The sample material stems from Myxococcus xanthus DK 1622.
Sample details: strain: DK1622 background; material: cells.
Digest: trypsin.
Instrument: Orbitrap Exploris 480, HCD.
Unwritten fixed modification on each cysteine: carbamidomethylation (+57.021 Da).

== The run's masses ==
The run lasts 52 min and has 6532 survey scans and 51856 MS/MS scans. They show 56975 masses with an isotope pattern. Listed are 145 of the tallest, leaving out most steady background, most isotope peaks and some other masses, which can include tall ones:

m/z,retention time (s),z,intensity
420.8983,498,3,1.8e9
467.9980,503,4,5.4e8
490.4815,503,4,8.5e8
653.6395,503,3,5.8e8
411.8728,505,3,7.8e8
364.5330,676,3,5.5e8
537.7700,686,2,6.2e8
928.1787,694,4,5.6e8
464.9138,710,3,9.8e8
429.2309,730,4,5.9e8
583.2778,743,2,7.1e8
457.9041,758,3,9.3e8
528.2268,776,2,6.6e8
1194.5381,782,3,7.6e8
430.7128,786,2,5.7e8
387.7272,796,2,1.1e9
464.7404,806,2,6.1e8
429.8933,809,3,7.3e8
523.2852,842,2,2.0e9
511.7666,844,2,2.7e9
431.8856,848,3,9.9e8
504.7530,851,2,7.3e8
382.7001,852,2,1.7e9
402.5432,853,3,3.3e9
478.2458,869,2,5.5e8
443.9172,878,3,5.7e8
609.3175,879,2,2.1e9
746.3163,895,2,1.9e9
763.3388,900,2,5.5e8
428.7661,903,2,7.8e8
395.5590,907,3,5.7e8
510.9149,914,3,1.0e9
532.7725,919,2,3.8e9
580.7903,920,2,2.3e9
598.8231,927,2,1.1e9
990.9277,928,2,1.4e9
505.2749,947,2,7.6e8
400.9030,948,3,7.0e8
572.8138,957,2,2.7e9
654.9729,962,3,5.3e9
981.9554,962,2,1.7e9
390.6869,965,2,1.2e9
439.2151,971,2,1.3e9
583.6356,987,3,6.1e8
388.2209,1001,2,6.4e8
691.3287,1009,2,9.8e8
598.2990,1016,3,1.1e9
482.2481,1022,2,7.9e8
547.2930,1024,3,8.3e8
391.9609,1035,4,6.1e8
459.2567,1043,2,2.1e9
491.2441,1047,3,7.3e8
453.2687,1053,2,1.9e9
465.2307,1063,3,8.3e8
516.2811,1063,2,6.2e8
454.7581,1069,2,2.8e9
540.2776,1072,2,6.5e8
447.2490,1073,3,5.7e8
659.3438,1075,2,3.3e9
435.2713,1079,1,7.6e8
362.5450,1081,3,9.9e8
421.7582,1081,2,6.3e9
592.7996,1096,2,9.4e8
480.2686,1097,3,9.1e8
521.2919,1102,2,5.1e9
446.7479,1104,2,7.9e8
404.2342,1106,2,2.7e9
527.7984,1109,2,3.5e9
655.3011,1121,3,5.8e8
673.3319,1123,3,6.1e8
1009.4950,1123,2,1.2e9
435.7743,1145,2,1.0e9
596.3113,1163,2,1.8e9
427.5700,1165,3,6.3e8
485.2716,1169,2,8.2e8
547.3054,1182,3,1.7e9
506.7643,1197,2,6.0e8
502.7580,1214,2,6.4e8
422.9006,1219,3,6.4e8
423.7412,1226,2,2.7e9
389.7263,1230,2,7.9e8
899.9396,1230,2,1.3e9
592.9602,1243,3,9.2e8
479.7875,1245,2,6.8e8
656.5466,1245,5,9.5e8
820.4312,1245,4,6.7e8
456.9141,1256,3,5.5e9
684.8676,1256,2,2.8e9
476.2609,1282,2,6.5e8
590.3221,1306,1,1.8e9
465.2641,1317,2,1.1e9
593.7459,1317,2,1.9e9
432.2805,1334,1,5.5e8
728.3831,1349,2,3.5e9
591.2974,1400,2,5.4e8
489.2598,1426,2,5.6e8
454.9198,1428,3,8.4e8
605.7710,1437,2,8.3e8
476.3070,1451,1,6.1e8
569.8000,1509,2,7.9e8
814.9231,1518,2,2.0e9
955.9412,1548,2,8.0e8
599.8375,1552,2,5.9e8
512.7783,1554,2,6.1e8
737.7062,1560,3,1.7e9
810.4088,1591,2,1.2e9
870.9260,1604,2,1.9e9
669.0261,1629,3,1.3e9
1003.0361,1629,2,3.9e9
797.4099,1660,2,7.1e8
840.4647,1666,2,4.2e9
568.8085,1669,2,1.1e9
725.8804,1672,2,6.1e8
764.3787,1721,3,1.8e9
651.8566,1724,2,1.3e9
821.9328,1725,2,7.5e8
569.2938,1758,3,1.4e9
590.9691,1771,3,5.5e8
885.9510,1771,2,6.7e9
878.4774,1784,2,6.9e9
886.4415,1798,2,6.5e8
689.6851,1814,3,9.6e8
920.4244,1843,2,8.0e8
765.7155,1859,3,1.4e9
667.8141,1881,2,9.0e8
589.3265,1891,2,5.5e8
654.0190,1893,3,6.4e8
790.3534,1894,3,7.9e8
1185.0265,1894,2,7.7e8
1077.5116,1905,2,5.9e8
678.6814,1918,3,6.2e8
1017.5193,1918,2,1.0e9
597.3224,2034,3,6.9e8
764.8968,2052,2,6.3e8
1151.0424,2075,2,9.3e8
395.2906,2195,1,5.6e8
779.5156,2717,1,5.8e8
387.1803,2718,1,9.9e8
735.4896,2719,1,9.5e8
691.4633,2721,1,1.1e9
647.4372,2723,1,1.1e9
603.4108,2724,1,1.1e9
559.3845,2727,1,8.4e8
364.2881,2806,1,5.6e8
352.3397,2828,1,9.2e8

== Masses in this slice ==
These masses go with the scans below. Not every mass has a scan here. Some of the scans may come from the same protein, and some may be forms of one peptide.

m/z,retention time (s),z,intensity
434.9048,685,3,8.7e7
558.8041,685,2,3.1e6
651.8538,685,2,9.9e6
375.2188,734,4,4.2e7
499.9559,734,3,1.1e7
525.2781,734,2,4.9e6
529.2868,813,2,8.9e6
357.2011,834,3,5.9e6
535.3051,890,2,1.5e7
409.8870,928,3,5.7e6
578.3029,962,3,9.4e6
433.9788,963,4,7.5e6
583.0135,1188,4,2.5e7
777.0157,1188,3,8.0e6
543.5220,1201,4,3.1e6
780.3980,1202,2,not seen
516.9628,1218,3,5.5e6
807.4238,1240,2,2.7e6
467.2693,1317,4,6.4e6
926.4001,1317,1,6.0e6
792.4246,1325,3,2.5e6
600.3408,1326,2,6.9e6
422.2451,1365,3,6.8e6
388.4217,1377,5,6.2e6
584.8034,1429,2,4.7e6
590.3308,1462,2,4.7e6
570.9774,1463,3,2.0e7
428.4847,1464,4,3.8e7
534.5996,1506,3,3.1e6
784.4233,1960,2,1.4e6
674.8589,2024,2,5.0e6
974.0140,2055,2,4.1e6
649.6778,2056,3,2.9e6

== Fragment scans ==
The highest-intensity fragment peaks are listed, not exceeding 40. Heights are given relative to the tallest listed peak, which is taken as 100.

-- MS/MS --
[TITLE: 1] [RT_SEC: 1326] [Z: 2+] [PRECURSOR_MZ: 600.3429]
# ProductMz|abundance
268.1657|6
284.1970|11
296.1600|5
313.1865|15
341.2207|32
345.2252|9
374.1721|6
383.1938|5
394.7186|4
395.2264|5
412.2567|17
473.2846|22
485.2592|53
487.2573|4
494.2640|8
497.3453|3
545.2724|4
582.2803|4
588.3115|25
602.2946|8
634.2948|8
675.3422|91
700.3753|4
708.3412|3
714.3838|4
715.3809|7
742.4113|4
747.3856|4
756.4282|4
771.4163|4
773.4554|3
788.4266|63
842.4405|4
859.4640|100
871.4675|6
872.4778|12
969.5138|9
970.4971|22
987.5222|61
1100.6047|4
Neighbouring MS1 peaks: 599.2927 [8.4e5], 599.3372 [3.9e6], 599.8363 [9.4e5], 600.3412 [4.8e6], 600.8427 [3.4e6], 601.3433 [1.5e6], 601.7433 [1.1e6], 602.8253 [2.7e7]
Fragment annotation:
ion	m/z
y3+	345.2252
y4+	473.2846
y5+	588.3115
y6+	675.3422
y7+	788.4266
y7++	394.7186
y8+	859.4640
y9+	987.5222
y9++	494.2640
y10+	1100.6047
b3+	341.2207
b4+	412.2567
y8-NH3+	842.4405
y9-H2O+	969.5138
y9-NH3+	970.4971
y9-H2O++	485.2592
b4-NH3+	395.2264
internal LQA	313.1865
Candidate peptides:
#1 VLQALSDQLGR (0.99)
Source protein: Endonuclease MutS2 (mutS2, Q1D4Q8)

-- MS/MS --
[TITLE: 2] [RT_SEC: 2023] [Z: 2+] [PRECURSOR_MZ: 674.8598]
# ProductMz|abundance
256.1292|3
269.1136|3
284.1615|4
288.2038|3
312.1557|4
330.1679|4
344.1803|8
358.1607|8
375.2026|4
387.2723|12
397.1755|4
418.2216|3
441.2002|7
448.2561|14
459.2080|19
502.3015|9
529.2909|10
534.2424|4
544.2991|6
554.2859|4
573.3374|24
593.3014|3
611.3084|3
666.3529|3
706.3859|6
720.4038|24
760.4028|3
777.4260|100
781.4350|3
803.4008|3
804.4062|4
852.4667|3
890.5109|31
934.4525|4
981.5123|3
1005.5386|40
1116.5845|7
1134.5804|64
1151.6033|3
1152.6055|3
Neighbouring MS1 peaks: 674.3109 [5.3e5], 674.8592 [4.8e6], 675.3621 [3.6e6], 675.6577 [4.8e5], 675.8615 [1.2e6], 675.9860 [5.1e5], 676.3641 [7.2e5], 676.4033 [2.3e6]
Fragment annotation:
ion	m/z
y2+	288.2038
y3+	387.2723
y4+	502.3015
y5+	573.3374
y6+	720.4038
y7+	777.4260
y8+	890.5109
y9+	1005.5386
y10+	1134.5804
b3+	344.1803
b4+	459.2080
y7-NH3+	760.4028
b4-H2O+	441.2002
b5-H2O+	554.2859
b6-H2O+	611.3084
p-NH3++	666.3529
internal LED	358.1607
Candidate peptides:
#1 TLEDLGFADVLR (0.99)
Source protein: Endonuclease MutS2 (mutS2, Q1D4Q8)

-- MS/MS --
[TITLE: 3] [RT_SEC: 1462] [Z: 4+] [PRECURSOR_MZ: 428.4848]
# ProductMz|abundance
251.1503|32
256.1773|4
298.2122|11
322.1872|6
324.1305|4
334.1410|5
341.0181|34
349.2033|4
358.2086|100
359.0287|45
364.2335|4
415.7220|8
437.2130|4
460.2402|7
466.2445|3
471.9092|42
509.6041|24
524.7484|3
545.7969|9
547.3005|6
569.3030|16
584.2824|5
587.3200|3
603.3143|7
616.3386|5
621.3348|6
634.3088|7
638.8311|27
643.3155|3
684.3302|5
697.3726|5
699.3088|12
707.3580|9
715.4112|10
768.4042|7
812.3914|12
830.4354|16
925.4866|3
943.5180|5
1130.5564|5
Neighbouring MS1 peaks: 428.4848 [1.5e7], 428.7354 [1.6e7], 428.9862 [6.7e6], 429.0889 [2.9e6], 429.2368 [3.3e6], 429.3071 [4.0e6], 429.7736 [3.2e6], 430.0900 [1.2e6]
Fragment annotation:
ion	m/z
y4+	460.2402
y5+	616.3386
y6+	715.4112
y6++	358.2086
y7+	830.4354
y7++	415.7220
y8+	943.5180
y9++	545.7969
y10++	603.3143
y11++	638.8311
y12++	707.3580
y12+++	471.9092
y13+++	509.6041
y14+++	547.3005
b3+	298.2122
b6+	621.3348
b7+	768.4042
y6-H2O++	349.2033
internal LH	251.1503
internal VR	256.1773
internal LHA	322.1872
internal HAD	324.1305
internal ADF	334.1410
internal ILH	364.2335
internal LHAD	437.2130
Candidate peptides:
#1 AILHADFLDVRPTDK (0.99)
Source protein: Large ribosomal subunit protein bL25 (rplY, Q1D293)

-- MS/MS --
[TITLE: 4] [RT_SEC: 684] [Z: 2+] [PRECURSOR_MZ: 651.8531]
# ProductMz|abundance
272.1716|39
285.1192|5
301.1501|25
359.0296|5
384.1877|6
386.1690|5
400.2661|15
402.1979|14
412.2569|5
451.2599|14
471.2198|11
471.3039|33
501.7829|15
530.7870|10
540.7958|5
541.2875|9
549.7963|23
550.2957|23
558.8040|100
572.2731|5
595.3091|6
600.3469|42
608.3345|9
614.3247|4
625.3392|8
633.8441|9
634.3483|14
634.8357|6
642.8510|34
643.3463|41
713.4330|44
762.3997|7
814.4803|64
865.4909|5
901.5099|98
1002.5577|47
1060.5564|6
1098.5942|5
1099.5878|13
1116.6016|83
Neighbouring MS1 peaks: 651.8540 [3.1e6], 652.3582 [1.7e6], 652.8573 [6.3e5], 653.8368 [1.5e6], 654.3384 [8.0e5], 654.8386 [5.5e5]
Fragment annotation:
ion	m/z
y2+	272.1716
y3+	400.2661
y4+	471.3039
y5+	600.3469
y6+	713.4330
y7+	814.4803
y8+	901.5099
y8++	451.2599
y9+	1002.5577
y9++	501.7829
y10+	1116.6016
y10++	558.8040
y11++	608.3345
b3+	301.1501
b4+	402.1979
y10-H2O+	1098.5942
y10-H2O++	549.7963
y10-NH3++	550.2957
b4-H2O+	384.1877
b5-H2O+	471.2198
b6-H2O+	572.2731
p-H2O++	642.8510
p-NH3++	643.3463
Candidate peptides:
#1 SVNTSTLEAKPR (0.99)
Source protein: Large ribosomal subunit protein bL25 (rplY, Q1D293)

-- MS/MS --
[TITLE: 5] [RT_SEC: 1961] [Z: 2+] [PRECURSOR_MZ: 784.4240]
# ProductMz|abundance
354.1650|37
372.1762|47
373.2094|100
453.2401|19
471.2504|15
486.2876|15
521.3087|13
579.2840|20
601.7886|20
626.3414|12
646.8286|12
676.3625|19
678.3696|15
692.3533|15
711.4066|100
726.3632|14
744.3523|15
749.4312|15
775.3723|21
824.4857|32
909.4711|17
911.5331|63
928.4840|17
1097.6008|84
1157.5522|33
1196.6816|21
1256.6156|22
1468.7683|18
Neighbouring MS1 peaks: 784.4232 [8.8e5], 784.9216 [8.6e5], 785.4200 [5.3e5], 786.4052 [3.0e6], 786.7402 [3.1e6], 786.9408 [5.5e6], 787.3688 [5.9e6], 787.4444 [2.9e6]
Fragment annotation:
ion	m/z
y3+	373.2094
y4+	486.2876
y7+	711.4066
y8+	824.4857
y9+	911.5331
y10+	1097.6008
y11+	1196.6816
b3+	372.1762
b4+	471.2504
b6+	744.3523
b3-H2O+	354.1650
b4-H2O+	453.2401
Candidate peptides:
#1 EIEVWSLPGAIPEK (0.99)
Source protein: Large ribosomal subunit protein bL25 (rplY, Q1D293)

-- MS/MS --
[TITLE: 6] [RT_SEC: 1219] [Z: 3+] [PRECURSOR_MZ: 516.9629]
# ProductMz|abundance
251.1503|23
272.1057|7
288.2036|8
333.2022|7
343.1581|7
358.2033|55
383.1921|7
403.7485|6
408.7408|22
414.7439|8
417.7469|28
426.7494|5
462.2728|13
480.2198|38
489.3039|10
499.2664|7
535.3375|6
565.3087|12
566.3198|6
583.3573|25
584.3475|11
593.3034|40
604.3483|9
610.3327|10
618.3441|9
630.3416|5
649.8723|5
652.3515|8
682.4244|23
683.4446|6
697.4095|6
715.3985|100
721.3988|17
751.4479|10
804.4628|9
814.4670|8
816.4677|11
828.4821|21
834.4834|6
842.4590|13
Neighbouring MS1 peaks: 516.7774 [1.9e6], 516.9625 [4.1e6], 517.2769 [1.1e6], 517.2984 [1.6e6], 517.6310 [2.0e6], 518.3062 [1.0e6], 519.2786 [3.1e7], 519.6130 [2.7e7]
Fragment annotation:
ion	m/z
y5+	489.3039
y6+	618.3441
y7+	715.3985
y7++	358.2033
y8+	828.4821
y8++	414.7439
y10++	535.3375
y12++	649.8723
b2+	251.1503
b4+	480.2198
b5+	593.3034
b6+	721.3988
b7+	834.4834
b7++	417.7469
b12++	652.3515
y13-H2O++	697.4095
b7-H2O+	816.4677
b7-H2O++	408.7408
a5+	565.3087
internal PEGV	383.1921
Candidate peptides:
#1 HINDLKLPEGVSVK (0.99)
Source protein: Large ribosomal subunit protein bL25 (rplY, Q1D293)

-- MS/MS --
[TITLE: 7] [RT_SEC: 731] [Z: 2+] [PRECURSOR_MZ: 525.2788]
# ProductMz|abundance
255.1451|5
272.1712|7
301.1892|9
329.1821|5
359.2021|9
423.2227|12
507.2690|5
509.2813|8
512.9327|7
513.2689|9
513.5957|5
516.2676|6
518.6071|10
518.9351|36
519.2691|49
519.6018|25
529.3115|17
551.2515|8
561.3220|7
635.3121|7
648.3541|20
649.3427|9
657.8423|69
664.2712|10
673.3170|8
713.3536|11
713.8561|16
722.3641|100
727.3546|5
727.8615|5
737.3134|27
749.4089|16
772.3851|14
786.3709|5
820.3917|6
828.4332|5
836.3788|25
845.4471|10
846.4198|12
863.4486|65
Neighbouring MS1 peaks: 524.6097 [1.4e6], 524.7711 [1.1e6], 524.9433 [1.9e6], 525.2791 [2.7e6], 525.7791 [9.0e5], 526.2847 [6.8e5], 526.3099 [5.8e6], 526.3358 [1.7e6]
Against scan 4, the neutral mass is about 253.15 Da lighter. Shifted by that mass: scan 4's y7+ to 561.3220 (y5+ here), y8+ to 648.3541 (y6+ here), y9+ to 749.4089 (y7+ here), y10+ to 863.4486 (y8+ here).
Fragment annotation:
ion	m/z
y5+	561.3220
y6+	648.3541
y7+	749.4089
y8+	863.4486
y3-H2O+	329.1821
y8-H2O+	845.4471
y8-NH3+	846.4198
y8-H2O++	423.2227
p-H2O++	516.2676
Candidate peptides:
#1 SVNTSTLEAK (0.90)
Source protein: Large ribosomal subunit protein bL25 (rplY, Q1D293)

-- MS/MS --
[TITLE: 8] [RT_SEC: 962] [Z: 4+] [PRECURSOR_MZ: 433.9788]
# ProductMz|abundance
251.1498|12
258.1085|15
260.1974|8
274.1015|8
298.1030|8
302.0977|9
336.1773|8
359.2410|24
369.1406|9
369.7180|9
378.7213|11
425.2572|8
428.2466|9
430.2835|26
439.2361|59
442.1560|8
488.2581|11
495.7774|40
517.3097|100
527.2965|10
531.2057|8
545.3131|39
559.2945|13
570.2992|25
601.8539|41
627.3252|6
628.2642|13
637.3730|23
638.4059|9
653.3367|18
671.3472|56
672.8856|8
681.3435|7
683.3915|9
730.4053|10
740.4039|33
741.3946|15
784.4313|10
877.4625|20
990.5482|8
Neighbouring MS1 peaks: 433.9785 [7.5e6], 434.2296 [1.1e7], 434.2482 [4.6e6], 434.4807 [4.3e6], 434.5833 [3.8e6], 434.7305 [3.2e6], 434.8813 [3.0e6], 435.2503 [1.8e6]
Fragment annotation:
ion	m/z
y2+	260.1974
y8+	740.4039
y9+	877.4625
y9++	439.2361
y10+	990.5482
y10++	495.7774
y11++	545.3131
y12++	601.8539
y13++	637.3730
y14++	672.8856
y15++	730.4053
b3+	274.1015
b6+	531.2057
b5-H2O+	442.1560
internal IH	251.1498
internal DAA	258.1085
internal GED	302.0977
Candidate peptides:
#1 SGEDAALVIHGHGTGALK (0.99)
Source protein: Endonuclease MutS2 (mutS2, Q1D4Q8)
Probably co-isolated: IRQGDTLSAIAR (3+, m/z 434.25): y3+ 359.2410, y5+ 517.3097, b5+ 570.2992, b6+ 671.3472, b7+ 784.4313

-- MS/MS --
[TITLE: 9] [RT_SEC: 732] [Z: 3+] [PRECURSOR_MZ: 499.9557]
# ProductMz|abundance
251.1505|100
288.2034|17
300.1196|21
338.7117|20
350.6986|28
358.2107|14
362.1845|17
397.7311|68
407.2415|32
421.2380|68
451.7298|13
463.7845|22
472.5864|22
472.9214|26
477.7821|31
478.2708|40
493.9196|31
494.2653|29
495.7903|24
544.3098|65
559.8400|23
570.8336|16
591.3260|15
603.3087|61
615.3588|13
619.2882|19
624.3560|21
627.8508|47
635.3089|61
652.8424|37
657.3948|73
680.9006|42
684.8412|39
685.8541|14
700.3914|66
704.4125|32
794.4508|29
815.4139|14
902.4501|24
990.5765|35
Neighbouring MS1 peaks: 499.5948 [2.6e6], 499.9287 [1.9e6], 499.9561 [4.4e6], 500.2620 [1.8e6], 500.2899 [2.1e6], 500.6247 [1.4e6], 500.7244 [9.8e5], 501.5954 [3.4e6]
Fragment annotation:
ion	m/z
y3+	358.2107
y5+	544.3098
y6+	657.3948
y7+	794.4508
y7++	397.7311
y9+	990.5765
y9++	495.7903
y10++	559.8400
y11++	624.3560
y12++	680.9006
b2+	251.1505
b6+	704.4125
b7++	421.2380
b8++	477.7821
b10++	570.8336
b11++	627.8508
y11-H2O++	615.3588
b3-H2O+	362.1845
Candidate peptides:
#1 HLEKPVHISVNPK (0.99)
Source protein: Large ribosomal subunit protein bL25 (rplY, Q1D293)

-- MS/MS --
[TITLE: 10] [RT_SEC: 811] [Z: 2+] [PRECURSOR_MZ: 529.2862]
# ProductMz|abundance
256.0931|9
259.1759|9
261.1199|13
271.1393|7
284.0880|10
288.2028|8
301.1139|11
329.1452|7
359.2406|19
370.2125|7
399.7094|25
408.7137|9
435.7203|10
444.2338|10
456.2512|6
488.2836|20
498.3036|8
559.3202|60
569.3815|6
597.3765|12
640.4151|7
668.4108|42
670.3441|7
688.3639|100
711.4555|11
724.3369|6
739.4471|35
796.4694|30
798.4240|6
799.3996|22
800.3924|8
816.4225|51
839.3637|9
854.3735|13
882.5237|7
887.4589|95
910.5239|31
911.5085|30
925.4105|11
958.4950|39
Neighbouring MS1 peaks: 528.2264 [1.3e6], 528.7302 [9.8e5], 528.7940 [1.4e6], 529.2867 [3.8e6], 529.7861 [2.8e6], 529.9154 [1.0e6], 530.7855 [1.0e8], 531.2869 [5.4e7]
Fragment annotation:
ion	m/z
y2+	288.2028
y3+	359.2406
y4+	488.2836
y5+	559.3202
y6+	688.3639
y7+	816.4225
y7++	408.7137
y8+	887.4589
y8++	444.2338
y9+	958.4950
b4+	370.2125
y7-NH3+	799.3996
y7-H2O++	399.7094
y8-NH3++	435.7203
internal AAQ	271.1393
internal AQE	329.1452
Candidate peptides:
#1 VAAQEAEALR (0.99)
Source protein: Endonuclease MutS2 (mutS2, Q1D4Q8)

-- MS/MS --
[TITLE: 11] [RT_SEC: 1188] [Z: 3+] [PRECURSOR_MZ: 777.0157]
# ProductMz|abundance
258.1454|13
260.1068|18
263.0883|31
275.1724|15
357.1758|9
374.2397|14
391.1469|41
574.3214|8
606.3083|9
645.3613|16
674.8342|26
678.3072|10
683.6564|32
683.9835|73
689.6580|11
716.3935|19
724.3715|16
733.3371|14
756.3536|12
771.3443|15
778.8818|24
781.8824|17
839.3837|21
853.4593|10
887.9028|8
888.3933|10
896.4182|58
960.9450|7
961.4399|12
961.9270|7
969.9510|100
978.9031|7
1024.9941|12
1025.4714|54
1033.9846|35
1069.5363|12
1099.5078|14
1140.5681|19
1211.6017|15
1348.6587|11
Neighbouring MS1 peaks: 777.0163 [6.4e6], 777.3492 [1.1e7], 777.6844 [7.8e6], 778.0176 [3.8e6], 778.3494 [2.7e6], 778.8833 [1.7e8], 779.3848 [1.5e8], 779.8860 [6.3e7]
Fragment annotation:
ion	m/z
y2+	275.1724
y3+	374.2397
y5+	574.3214
y6+	645.3613
y7+	716.3935
y8+	853.4593
y10+	1069.5363
y11+	1140.5681
y12+	1211.6017
y12++	606.3083
y13+	1348.6587
y13++	674.8342
y14++	724.3715
y15++	781.8824
y17++	896.4182
y18++	969.9510
y19++	1033.9846
y19+++	689.6580
y20++	1099.5078
y20+++	733.3371
b2+	263.0883
b3+	391.1469
y2-NH3+	258.1454
y17-NH3++	887.9028
y18-H2O++	960.9450
y18-NH3++	961.4399
y19-NH3++	1025.4714
p-NH3+++	771.3443
internal MQ	260.1068
internal EVQ	357.1758
Candidate peptides:
#1 MMQFNDDVHAASEHAAAEVQK (0.99)
Source protein: Endonuclease MutS2 (mutS2, Q1D4Q8)

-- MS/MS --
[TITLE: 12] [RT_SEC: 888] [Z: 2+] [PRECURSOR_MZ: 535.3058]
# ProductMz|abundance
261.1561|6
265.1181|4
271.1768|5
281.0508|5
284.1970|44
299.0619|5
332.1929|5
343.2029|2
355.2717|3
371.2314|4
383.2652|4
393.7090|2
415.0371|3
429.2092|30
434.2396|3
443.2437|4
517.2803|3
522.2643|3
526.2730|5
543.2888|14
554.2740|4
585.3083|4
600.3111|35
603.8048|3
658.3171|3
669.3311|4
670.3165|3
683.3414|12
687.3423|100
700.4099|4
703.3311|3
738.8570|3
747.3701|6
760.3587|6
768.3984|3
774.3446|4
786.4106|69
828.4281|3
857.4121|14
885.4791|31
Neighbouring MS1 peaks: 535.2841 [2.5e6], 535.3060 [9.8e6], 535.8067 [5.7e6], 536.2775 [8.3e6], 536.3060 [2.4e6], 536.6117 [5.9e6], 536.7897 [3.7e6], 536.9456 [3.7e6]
Fragment annotation:
ion	m/z
y3+	261.1561
y4+	332.1929
y6+	543.2888
y7+	600.3111
y8+	687.3423
y9+	786.4106
y9++	393.7090
y10+	885.4791
y10++	443.2437
b3+	284.1970
b4+	383.2652
y5-NH3+	429.2092
y8-H2O+	669.3311
y8-NH3+	670.3165
y9-H2O+	768.3984
y10-H2O++	434.2396
a4+	355.2717
Candidate peptides:
#1 ALVVSGPNAGGK (0.99)
Source protein: Endonuclease MutS2 (mutS2, Q1D4Q8)

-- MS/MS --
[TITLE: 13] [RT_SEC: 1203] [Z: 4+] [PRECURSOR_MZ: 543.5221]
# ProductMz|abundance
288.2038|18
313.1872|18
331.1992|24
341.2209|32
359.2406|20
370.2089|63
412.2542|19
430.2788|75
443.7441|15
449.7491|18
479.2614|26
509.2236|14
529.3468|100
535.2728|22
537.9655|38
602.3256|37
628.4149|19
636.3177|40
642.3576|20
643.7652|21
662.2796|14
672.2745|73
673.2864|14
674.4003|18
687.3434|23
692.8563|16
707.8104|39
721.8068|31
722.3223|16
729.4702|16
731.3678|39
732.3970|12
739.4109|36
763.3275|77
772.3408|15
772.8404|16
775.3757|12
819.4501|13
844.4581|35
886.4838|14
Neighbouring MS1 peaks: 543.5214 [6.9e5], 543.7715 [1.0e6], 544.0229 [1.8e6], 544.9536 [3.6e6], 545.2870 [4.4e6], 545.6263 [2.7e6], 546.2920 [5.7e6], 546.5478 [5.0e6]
Fragment annotation:
ion	m/z
y3+	359.2406
y4+	430.2788
y5+	529.3468
y6+	628.4149
y7+	729.4702
b12++	643.7652
b13++	672.2745
b14++	721.8068
b15++	772.3408
y16-NH3++	775.3757
b15-H2O++	763.3275
b15++ 13C	772.8404
Candidate peptides:
#1 MYRPGEGHEGGDGVTVVALRA (0.90)
Source protein: Endonuclease MutS2 (mutS2, Q1D4Q8)

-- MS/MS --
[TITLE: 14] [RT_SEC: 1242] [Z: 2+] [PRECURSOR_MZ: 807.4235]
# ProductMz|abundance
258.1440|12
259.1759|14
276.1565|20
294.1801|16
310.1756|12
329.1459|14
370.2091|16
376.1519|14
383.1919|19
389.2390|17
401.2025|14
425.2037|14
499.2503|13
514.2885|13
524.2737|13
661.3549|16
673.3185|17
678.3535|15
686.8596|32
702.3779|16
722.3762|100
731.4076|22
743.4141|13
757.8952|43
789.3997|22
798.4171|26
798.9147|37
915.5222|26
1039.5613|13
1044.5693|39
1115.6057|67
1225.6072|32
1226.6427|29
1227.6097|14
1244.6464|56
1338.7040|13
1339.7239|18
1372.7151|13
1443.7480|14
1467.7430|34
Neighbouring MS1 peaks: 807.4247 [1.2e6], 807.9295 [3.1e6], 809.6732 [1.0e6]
Compared with scan 10, this peptide measures about 556.27 Da heavier. Shared peaks include that scan's b4+. Shifted by that mass: that scan's y3+ to 915.5222 (y8+ here), y4+ to 1044.5693 (y9+ here), y5+ to 1115.6057 (y10+ here), y6+ to 1244.6464 (y11+ here), y7+ to 1372.7151 (y12+ here).
Fragment annotation:
ion	m/z
y2+	276.1565
y3+	389.2390
y6+	731.4076
y8+	915.5222
y9+	1044.5693
y10+	1115.6057
y11+	1244.6464
y12+	1372.7151
y12++	686.8596
y13+	1443.7480
y13++	722.3762
y14++	757.8952
b4+	370.2091
b5+	499.2503
b10+	1039.5613
b12+	1225.6072
b13+	1338.7040
b14+	1467.7430
y2-H2O+	258.1440
y11-H2O+	1226.6427
y11-NH3+	1227.6097
y12-NH3++	678.3535
p-H2O++	798.4171
p-NH3++	798.9147
internal AQE	329.1459
Candidate peptides:
#1 VAAQEAEALRADLEK (0.90)
Source protein: Endonuclease MutS2 (mutS2, Q1D4Q8)

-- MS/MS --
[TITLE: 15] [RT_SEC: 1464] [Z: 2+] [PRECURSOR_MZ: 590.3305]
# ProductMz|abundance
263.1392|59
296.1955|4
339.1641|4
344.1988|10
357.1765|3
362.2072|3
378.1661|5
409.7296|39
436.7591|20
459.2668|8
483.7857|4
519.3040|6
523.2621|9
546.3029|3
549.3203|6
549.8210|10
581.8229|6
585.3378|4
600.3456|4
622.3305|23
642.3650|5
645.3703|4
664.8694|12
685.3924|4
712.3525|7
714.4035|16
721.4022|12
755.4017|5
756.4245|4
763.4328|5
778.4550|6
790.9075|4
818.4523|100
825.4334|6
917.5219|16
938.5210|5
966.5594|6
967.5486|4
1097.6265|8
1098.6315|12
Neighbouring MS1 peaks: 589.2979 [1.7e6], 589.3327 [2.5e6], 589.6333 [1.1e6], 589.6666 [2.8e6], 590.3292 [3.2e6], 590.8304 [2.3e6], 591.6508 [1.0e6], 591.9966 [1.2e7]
Fragment annotation:
ion	m/z
y4+	523.2621
y5+	622.3305
y6+	721.4022
y7+	818.4523
y7++	409.7296
y8+	917.5219
b2+	263.1392
b3+	362.2072
b3-H2O+	344.1988
internal VVP	296.1955
Candidate peptides:
#1 YVVPVVANYR (0.99)
Source protein: Endonuclease MutS2 (mutS2, Q1D4Q8)

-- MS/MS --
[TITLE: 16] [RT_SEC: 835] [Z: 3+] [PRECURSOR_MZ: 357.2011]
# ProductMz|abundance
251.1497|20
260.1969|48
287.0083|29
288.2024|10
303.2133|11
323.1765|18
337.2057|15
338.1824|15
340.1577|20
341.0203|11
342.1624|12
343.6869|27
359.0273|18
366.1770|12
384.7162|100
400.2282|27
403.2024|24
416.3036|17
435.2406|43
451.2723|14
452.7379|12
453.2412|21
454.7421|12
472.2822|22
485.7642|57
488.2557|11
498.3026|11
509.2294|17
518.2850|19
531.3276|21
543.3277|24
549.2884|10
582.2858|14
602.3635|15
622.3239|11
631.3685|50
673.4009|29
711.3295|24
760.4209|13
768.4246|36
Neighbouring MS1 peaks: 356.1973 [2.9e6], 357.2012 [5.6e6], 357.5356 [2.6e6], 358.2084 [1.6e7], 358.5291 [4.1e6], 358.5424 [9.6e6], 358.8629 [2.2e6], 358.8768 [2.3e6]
Fragment annotation:
ion	m/z
y2+	260.1969
y4+	518.2850
y5+	631.3685
y6+	768.4246
y6++	384.7162
y7++	435.2406
y8++	485.7642
b8-H2O++	453.2412
internal HL	251.1497
Candidate peptides:
#1 VTTHLEELK (0.99)
Source protein: Endonuclease MutS2 (mutS2, Q1D4Q8)

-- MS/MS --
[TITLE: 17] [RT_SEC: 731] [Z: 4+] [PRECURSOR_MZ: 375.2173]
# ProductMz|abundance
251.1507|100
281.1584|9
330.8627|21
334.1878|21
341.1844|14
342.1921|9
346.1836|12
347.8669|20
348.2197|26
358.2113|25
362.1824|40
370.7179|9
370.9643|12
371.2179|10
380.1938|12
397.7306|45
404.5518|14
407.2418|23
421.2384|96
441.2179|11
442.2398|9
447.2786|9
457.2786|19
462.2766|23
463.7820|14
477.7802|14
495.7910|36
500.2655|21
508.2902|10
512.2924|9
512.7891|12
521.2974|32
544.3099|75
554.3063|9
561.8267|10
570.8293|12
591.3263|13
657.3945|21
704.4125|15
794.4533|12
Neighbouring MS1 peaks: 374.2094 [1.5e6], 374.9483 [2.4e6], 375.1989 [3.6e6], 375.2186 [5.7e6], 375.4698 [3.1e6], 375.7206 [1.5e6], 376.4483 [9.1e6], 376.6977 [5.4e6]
The same neutral mass as scan 9, at another charge and at about the same time. The peaks in common include scan 9's b8++, b10++, y3+, y5+, y6+, y7+, y7++ and y9++.
Fragment annotation:
ion	m/z
y3+	358.2113
y4+	457.2786
y5+	544.3099
y6+	657.3945
y7+	794.4533
y7++	397.7306
y9++	495.7910
y9+++	330.8627
b2+	251.1507
b3+	380.1938
b4+	508.2902
b6+	704.4125
b7++	421.2384
b7+++	281.1584
b8++	477.7802
b9++	521.2974
b9+++	347.8669
b10++	570.8293
y3-NH3+	341.1844
b3-H2O+	362.1824
b9-H2O++	512.2924
b10-H2O++	561.8267
p-H2O++++	370.7179
p-NH3++++	370.9643
internal PVH	334.1878
p-NH3++++ 13C	371.2179
Candidate peptides:
#1 HLEKPVHISVNPK (0.99)
Source protein: Large ribosomal subunit protein bL25 (rplY, Q1D293)

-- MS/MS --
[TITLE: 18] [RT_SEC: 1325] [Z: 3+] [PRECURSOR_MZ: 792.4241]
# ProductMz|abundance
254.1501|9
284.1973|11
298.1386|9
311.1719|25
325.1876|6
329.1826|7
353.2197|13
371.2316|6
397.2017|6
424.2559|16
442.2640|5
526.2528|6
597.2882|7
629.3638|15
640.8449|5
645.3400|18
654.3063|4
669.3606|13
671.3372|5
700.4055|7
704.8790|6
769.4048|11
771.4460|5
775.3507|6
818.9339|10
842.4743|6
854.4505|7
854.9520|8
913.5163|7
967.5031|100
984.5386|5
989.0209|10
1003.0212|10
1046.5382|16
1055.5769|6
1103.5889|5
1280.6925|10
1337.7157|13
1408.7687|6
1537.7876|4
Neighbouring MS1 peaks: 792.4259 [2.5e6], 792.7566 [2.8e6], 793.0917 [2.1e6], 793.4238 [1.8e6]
Fragment annotation:
ion	m/z
y6+	629.3638
y7+	700.4055
y8+	771.4460
y9+	842.4743
y10+	913.5163
y11+	984.5386
y12+	1055.5769
y15+	1280.6925
y15++	640.8449
y16+	1337.7157
y16++	669.3606
y17+	1408.7687
y17++	704.8790
y18+	1537.7876
y18++	769.4048
y19++	818.9339
y20++	854.4505
y23++	1003.0212
y24++	1046.5382
b3+	284.1973
b4+	371.2316
b5+	442.2640
b10+	967.5031
b4-H2O+	353.2197
b5-H2O+	424.2559
internal APE	298.1386
internal AAAP	311.1719
internal PEAVE	526.2528
internal PEAVEA	597.2882
y20++ 13C	854.9520
Candidate peptides:
#1 AVISAPEAVEAGPGAAAAAAAPAKDAK (0.99)
Source protein: Large ribosomal subunit protein bL25 (rplY, Q1D293)

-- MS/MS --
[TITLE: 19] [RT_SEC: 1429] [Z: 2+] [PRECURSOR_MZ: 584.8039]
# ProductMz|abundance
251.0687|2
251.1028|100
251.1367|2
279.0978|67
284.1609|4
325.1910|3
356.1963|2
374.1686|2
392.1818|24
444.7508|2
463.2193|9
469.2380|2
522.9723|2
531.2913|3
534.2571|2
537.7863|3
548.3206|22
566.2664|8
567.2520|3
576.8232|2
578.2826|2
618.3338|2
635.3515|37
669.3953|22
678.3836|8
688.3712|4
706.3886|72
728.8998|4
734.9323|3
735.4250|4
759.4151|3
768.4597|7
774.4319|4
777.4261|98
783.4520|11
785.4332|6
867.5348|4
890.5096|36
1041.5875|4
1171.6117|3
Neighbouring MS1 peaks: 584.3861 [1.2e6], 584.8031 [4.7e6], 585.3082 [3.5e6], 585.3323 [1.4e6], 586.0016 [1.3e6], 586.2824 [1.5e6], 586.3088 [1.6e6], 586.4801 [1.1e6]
Fragment annotation:
ion	m/z
y4+	548.3206
y5+	635.3515
y6+	706.3886
y7+	777.4261
y8+	890.5096
b2+	279.0978
b3+	392.1818
b4+	463.2193
b5+	534.2571
y4-NH3+	531.2913
y7-H2O+	759.4151
b3-H2O+	374.1686
a2+	251.1028
Candidate peptides:
#1 DYLAASPYIR (0.99)
Source protein: Endonuclease MutS2 (mutS2, Q1D4Q8)

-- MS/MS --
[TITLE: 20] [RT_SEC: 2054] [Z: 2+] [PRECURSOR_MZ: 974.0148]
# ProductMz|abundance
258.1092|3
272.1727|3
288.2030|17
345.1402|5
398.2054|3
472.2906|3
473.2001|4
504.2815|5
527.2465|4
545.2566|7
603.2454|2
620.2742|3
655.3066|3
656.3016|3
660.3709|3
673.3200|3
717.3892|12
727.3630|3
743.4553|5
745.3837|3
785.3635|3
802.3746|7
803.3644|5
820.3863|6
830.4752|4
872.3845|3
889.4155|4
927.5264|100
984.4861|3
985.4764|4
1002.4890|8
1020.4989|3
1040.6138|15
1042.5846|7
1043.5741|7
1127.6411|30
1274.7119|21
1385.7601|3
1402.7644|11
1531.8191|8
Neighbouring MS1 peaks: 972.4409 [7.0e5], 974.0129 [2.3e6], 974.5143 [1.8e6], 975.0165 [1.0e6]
Fragment annotation:
ion	m/z
y2+	288.2030
y4+	504.2815
y6+	660.3709
y7+	717.3892
y8+	830.4752
y9+	927.5264
y10+	1040.6138
y11+	1127.6411
y12+	1274.7119
y13+	1402.7644
y14+	1531.8191
b5+	545.2566
b6+	673.3200
b7+	820.3863
b9+	1020.4989
y13-NH3+	1385.7601
b4-H2O+	398.2054
b5-H2O+	527.2465
b6-H2O+	655.3066
b7-H2O+	802.3746
b7-NH3+	803.3644
b8-H2O+	889.4155
b9-H2O+	1002.4890
internal QE	258.1092
internal SQE	345.1402
internal SQEQ	473.2001
Candidate peptides:
#1 SLSQEQFSLPLGGVTDLR (0.99)
Source protein: Endonuclease MutS2 (mutS2, Q1D4Q8)

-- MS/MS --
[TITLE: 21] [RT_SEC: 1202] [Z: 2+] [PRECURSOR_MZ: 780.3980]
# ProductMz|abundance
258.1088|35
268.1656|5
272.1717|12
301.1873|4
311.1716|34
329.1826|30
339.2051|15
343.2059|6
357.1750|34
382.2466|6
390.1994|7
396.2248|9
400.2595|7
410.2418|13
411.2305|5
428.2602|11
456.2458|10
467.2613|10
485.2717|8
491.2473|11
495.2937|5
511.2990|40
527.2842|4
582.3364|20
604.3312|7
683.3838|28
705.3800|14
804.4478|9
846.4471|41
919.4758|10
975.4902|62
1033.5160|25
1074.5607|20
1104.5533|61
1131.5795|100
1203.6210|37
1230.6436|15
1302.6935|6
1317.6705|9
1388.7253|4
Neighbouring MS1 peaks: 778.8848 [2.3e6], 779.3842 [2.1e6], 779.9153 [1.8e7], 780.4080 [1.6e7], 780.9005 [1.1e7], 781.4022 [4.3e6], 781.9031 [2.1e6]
Fragment annotation:
ion	m/z
y4+	390.1994
y5+	491.2473
y6+	604.3312
y7+	705.3800
y8+	804.4478
y9+	919.4758
y10+	1033.5160
y11+	1104.5533
y12+	1203.6210
y13+	1302.6935
b3+	258.1088
b4+	357.1750
b5+	456.2458
b6+	527.2842
a4+	329.1826
Candidate peptides:
#1 GAEVVANDVTLTGDAK (0.99)
Source protein: Endonuclease MutS2 (mutS2, Q1D4Q8)

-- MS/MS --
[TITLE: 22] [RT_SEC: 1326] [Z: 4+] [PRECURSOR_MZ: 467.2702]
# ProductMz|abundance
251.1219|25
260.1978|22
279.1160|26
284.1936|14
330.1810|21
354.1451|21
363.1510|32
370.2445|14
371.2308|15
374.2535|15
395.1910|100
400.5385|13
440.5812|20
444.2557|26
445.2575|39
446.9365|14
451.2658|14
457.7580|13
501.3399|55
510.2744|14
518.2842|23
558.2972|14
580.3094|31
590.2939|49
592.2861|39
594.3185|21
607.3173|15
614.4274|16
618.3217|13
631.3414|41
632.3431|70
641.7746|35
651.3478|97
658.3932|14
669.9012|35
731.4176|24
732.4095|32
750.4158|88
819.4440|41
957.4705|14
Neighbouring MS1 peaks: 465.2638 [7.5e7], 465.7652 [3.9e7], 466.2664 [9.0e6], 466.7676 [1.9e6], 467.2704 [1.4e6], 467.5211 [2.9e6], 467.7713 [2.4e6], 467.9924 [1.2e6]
Fragment annotation:
ion	m/z
y2+	260.1978
y4+	501.3399
y5+	614.4274
y11++	669.9012
y11+++	446.9365
y3-H2O+	370.2445
y3-NH3+	371.2308
b5-H2O+	510.2744
b6-H2O+	607.3173
Candidate peptides:
#1 QAINTPHKFNTLIQIK (0.90)
Source protein: Large ribosomal subunit protein bL25 (rplY, Q1D293)
Probably co-isolated: ALVAEYIR (2+, m/z 467.77): y3+ 451.2658, y4+ 580.3094, y5+ 651.3478, y6+ 750.4158

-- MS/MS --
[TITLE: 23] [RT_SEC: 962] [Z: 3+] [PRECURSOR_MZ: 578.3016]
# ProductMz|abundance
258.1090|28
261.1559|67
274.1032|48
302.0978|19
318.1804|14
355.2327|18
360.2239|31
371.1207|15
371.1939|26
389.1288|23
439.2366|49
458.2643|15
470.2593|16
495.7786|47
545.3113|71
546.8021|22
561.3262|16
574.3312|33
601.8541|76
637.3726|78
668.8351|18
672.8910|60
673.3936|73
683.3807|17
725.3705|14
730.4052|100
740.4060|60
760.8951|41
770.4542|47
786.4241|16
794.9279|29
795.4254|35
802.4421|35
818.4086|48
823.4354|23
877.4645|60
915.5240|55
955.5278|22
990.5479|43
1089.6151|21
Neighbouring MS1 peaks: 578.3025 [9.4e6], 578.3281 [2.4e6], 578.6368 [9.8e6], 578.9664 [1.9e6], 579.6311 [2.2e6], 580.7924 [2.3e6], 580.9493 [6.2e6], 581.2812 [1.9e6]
The same neutral mass as scan 8, at another charge and at about the same time. The peaks in common include scan 8's y9++, y10+, y10++, y11++, y12++, y13++, y14++ and y15++.
Fragment annotation:
ion	m/z
y7+	683.3807
y8+	740.4060
y9+	877.4645
y9++	439.2366
y10+	990.5479
y10++	495.7786
y11+	1089.6151
y11++	545.3113
y12++	601.8541
y13++	637.3726
y14++	672.8910
y15++	730.4052
y16++	794.9279
y17++	823.4354
b3+	274.1032
b4+	389.1288
b4-H2O+	371.1207
internal DAA	258.1090
internal GED	302.0978
internal AALV	355.2327
internal DAAL	371.1939
y14++ 13C	673.3936
y16++ 13C	795.4254
Candidate peptides:
#1 SGEDAALVIHGHGTGALK (0.99)
Source protein: Endonuclease MutS2 (mutS2, Q1D4Q8)

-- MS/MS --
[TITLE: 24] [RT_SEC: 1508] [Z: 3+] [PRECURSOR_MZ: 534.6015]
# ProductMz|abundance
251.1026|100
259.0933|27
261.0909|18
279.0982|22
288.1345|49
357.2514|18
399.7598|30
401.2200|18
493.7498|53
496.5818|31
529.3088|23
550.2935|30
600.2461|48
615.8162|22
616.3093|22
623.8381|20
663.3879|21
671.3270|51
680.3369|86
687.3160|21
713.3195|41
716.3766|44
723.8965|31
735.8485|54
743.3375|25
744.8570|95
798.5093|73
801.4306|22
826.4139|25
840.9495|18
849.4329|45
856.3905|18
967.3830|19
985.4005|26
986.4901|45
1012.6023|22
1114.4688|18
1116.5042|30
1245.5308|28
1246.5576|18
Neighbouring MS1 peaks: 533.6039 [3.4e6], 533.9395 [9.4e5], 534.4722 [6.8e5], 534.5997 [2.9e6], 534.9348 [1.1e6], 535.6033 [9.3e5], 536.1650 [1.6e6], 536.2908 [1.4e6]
Fragment annotation:
ion	m/z
y3+	357.2514
y7+	849.4329
y8+	986.4901
y8++	493.7498
y9++	550.2935
y10++	615.8162
y11++	680.3369
y12++	744.8570
b5+	616.3093
b10+	1245.5308
y11-H2O++	671.3270
y12-H2O++	735.8485
Candidate peptides:
#1 LEEMLHDETFLPK (0.99)
Source protein: Endonuclease MutS2 (mutS2, Q1D4Q8)

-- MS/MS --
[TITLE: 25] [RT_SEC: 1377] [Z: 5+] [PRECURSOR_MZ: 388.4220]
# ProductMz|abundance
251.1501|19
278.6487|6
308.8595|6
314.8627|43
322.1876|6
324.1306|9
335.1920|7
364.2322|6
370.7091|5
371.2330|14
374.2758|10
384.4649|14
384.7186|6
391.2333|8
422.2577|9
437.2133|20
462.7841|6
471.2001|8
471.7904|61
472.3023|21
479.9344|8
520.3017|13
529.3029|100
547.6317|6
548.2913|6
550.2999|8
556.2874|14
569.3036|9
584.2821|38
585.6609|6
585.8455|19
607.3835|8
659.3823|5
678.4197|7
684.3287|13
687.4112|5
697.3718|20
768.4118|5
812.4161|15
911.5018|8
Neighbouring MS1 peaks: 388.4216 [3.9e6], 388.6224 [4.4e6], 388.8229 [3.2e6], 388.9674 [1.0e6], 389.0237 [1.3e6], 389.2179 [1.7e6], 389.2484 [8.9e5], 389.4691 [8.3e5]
Against scan 3, the neutral mass is about 227.16 Da heavier. The peaks in common include scan 3's b7+. Shifted by that mass, divided by the ion's charge: scan 3's y4+ to 687.4112 (y6+ here), y6++ to 471.7904 (y8++ here), y7++ to 529.3029 (y9++ here), y9++ to 659.3823 (y11++ here), y12+++ to 547.6317 (y14+++ here).
Fragment annotation:
ion	m/z
y3+	374.2758
y6+	687.4112
y7++	422.2577
y8++	471.7904
y8+++	314.8627
y9++	529.3029
y10++	585.8455
y11++	659.3823
y14+++	547.6317
b7+	768.4118
b10++	548.2913
y8-H2O++	462.7841
y9-H2O++	520.3017
y14-NH3++	812.4161
internal LH	251.1501
internal LHA	322.1876
internal HAD	324.1306
internal ILH	364.2322
internal LHAD	437.2133
internal HADF	471.2001
Candidate peptides:
#1 AILHADFLDVRPTDKVK (0.99)
Source protein: Large ribosomal subunit protein bL25 (rplY, Q1D293)

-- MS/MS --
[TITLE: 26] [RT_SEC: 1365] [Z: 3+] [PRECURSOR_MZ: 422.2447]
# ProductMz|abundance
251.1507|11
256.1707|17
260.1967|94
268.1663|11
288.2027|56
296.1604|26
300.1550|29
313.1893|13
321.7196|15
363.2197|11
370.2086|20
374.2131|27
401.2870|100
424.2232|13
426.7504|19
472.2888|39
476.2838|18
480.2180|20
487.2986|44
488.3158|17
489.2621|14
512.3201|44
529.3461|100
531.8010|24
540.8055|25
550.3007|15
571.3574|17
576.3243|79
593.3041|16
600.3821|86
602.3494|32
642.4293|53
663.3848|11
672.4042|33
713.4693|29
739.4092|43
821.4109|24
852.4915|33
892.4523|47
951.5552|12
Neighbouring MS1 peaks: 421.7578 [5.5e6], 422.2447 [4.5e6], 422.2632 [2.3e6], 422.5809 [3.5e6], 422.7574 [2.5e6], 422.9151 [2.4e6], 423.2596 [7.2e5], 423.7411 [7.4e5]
Fragment annotation:
ion	m/z
y2+	260.1967
y4+	489.2621
y5+	602.3494
y6+	739.4092
y6++	370.2086
y7+	852.4915
y7++	426.7504
y8+	951.5552
y8++	476.2838
y9++	540.8055
y10++	576.3243
b6+	663.3848
y9-H2O++	531.8010
b3-H2O+	296.1604
internal AEV	300.1550
internal HIND	480.2180
Candidate peptides:
#1 IAEVLHINDLK (0.99)
Source protein: Large ribosomal subunit protein bL25 (rplY, Q1D293)

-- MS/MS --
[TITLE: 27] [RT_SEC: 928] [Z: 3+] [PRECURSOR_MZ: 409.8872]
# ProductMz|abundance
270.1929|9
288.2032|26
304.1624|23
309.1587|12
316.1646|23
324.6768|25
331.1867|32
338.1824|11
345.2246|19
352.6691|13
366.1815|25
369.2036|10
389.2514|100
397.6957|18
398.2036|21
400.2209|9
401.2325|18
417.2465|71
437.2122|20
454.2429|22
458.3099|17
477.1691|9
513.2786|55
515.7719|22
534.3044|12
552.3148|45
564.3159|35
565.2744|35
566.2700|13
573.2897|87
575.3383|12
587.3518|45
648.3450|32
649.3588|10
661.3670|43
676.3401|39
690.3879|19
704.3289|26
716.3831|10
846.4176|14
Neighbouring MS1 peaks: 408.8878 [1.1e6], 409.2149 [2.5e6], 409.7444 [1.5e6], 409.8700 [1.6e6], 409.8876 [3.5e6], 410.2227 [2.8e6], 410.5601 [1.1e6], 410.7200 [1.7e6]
Fragment annotation:
ion	m/z
y2+	288.2032
y3+	389.2514
y4+	552.3148
b2+	270.1929
b4+	513.2786
b5+	676.3401
y4-H2O+	534.3044
a5+	648.3450
Candidate peptides:
#1 LRENYYTIR (0.50)
#2 LRENYYTLR (0.50)
These differ only by I and L, which have the same mass.
Source protein: Endonuclease MutS2 (mutS2, Q1D4Q8)

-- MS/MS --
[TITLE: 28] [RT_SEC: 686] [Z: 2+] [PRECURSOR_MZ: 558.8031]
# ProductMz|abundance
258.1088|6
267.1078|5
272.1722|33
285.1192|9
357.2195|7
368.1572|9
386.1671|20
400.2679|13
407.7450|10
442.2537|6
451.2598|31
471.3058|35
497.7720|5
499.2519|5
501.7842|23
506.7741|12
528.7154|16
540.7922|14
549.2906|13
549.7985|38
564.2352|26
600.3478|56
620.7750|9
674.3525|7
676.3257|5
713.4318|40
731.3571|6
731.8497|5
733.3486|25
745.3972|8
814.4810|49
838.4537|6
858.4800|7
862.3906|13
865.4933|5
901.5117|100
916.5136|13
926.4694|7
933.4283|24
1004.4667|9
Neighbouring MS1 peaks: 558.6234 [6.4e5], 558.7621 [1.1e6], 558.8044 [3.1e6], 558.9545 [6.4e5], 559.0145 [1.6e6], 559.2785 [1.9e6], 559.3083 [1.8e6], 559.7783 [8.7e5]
Against scan 4, the neutral mass is about 186.10 Da lighter. The two peak together, so the shorter may have broken off the longer in the ion source. Recurring here: scan 4's y3+, y4+, y5+, y6+, y7+, y8+, y8++ and y9++.
Fragment annotation:
ion	m/z
y2+	272.1722
y3+	400.2679
y4+	471.3058
y5+	600.3478
y6+	713.4318
y6++	357.2195
y7+	814.4810
y7++	407.7450
y8+	901.5117
y8++	451.2598
y9++	501.7842
y8-H2O++	442.2537
b3-H2O+	285.1192
b4-H2O+	386.1671
b5-H2O+	499.2519
p-H2O++	549.7985
Candidate peptides:
#1 NTSTLEAKPR (0.99)
Source protein: Large ribosomal subunit protein bL25 (rplY, Q1D293)

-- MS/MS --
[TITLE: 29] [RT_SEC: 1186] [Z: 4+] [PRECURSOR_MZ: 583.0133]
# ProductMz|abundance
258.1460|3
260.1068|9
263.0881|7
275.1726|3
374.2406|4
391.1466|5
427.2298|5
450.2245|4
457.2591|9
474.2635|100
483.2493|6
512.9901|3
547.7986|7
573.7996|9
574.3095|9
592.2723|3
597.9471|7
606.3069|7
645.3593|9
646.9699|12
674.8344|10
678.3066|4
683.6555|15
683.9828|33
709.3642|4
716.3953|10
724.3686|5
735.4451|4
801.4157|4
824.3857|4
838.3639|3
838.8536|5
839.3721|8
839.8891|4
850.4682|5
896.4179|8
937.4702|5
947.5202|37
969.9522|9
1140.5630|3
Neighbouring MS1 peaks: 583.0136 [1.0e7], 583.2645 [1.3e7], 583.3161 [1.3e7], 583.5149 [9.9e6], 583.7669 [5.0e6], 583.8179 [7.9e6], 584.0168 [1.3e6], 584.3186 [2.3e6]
The same neutral mass as scan 11, at another charge and at about the same time. Shared peaks include that scan's y6+, y7+, y11+, y12++, y13++, y14++, y17++ and y18++.
Fragment annotation:
ion	m/z
y2+	275.1726
y3+	374.2406
y6+	645.3593
y7+	716.3953
y8++	427.2298
y11+	1140.5630
y12++	606.3069
y13++	674.8344
y13+++	450.2245
y14++	724.3686
y14+++	483.2493
y17++	896.4179
y17+++	597.9471
y18++	969.9522
y18+++	646.9699
b2+	263.0881
b3+	391.1466
y2-NH3+	258.1460
Candidate peptides:
#1 MMQFNDDVHAASEHAAAEVQK (0.99)
Source protein: Endonuclease MutS2 (mutS2, Q1D4Q8)

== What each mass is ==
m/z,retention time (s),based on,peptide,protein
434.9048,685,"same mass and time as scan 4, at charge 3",SVNTSTLEAKPR,rplY
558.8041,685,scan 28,NTSTLEAKPR,rplY
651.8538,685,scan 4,SVNTSTLEAKPR,rplY
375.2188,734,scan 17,HLEKPVHISVNPK,rplY
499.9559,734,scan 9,HLEKPVHISVNPK,rplY
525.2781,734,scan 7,SVNTSTLEAK,rplY
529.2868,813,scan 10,VAAQEAEALR,mutS2
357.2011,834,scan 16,VTTHLEELK,mutS2
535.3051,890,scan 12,ALVVSGPNAGGK,mutS2
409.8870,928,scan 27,LRENYYTIR (I or L uncertain),mutS2
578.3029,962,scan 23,SGEDAALVIHGHGTGALK,mutS2
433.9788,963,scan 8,SGEDAALVIHGHGTGALK,mutS2
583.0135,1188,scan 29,MMQFNDDVHAASEHAAAEVQK,mutS2
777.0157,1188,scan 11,MMQFNDDVHAASEHAAAEVQK,mutS2
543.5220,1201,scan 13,MYRPGEGHEGGDGVTVVALRA,mutS2
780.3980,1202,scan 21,GAEVVANDVTLTGDAK,mutS2
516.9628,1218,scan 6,HINDLKLPEGVSVK,rplY
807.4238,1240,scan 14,VAAQEAEALRADLEK,mutS2
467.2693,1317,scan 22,QAINTPHKFNTLIQIK,rplY
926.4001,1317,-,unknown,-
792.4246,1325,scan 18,AVISAPEAVEAGPGAAAAAAAPAKDAK,rplY
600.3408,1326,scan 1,VLQALSDQLGR,mutS2
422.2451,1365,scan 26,IAEVLHINDLK,rplY
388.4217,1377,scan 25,AILHADFLDVRPTDKVK,rplY
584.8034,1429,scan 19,DYLAASPYIR,mutS2
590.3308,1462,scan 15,YVVPVVANYR,mutS2
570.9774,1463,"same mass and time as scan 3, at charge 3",AILHADFLDVRPTDK,rplY
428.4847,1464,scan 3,AILHADFLDVRPTDK,rplY
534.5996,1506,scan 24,LEEMLHDETFLPK,mutS2
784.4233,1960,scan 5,EIEVWSLPGAIPEK,rplY
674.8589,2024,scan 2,TLEDLGFADVLR,mutS2
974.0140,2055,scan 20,SLSQEQFSLPLGGVTDLR,mutS2
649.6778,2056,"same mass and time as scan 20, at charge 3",SLSQEQFSLPLGGVTDLR,mutS2

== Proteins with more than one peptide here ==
- Scans 1, 2, 8, 10, 11, 12, 13, 14, 15, 16, 19, 20, 21, 23, 24, 27 and 29: 15 peptides of Endonuclease MutS2 (mutS2, Q1D4Q8). These scans cover residues 9-20, 59-76, 173-194, 198-207, 252-262, 317-344, 449-457, 545-559, 572-592, 749-766 and 771-801 of its 801 residues.
- Scans 3, 4, 5, 6, 7, 9, 17, 18, 22, 25, 26 and 28: 11 peptides of Large ribosomal subunit protein bL25 (rplY, Q1D293). These scans cover residues 2-13, 38-50, 54-69, 90-106, 132-145, 155-173 and 181-207 of its 220 residues.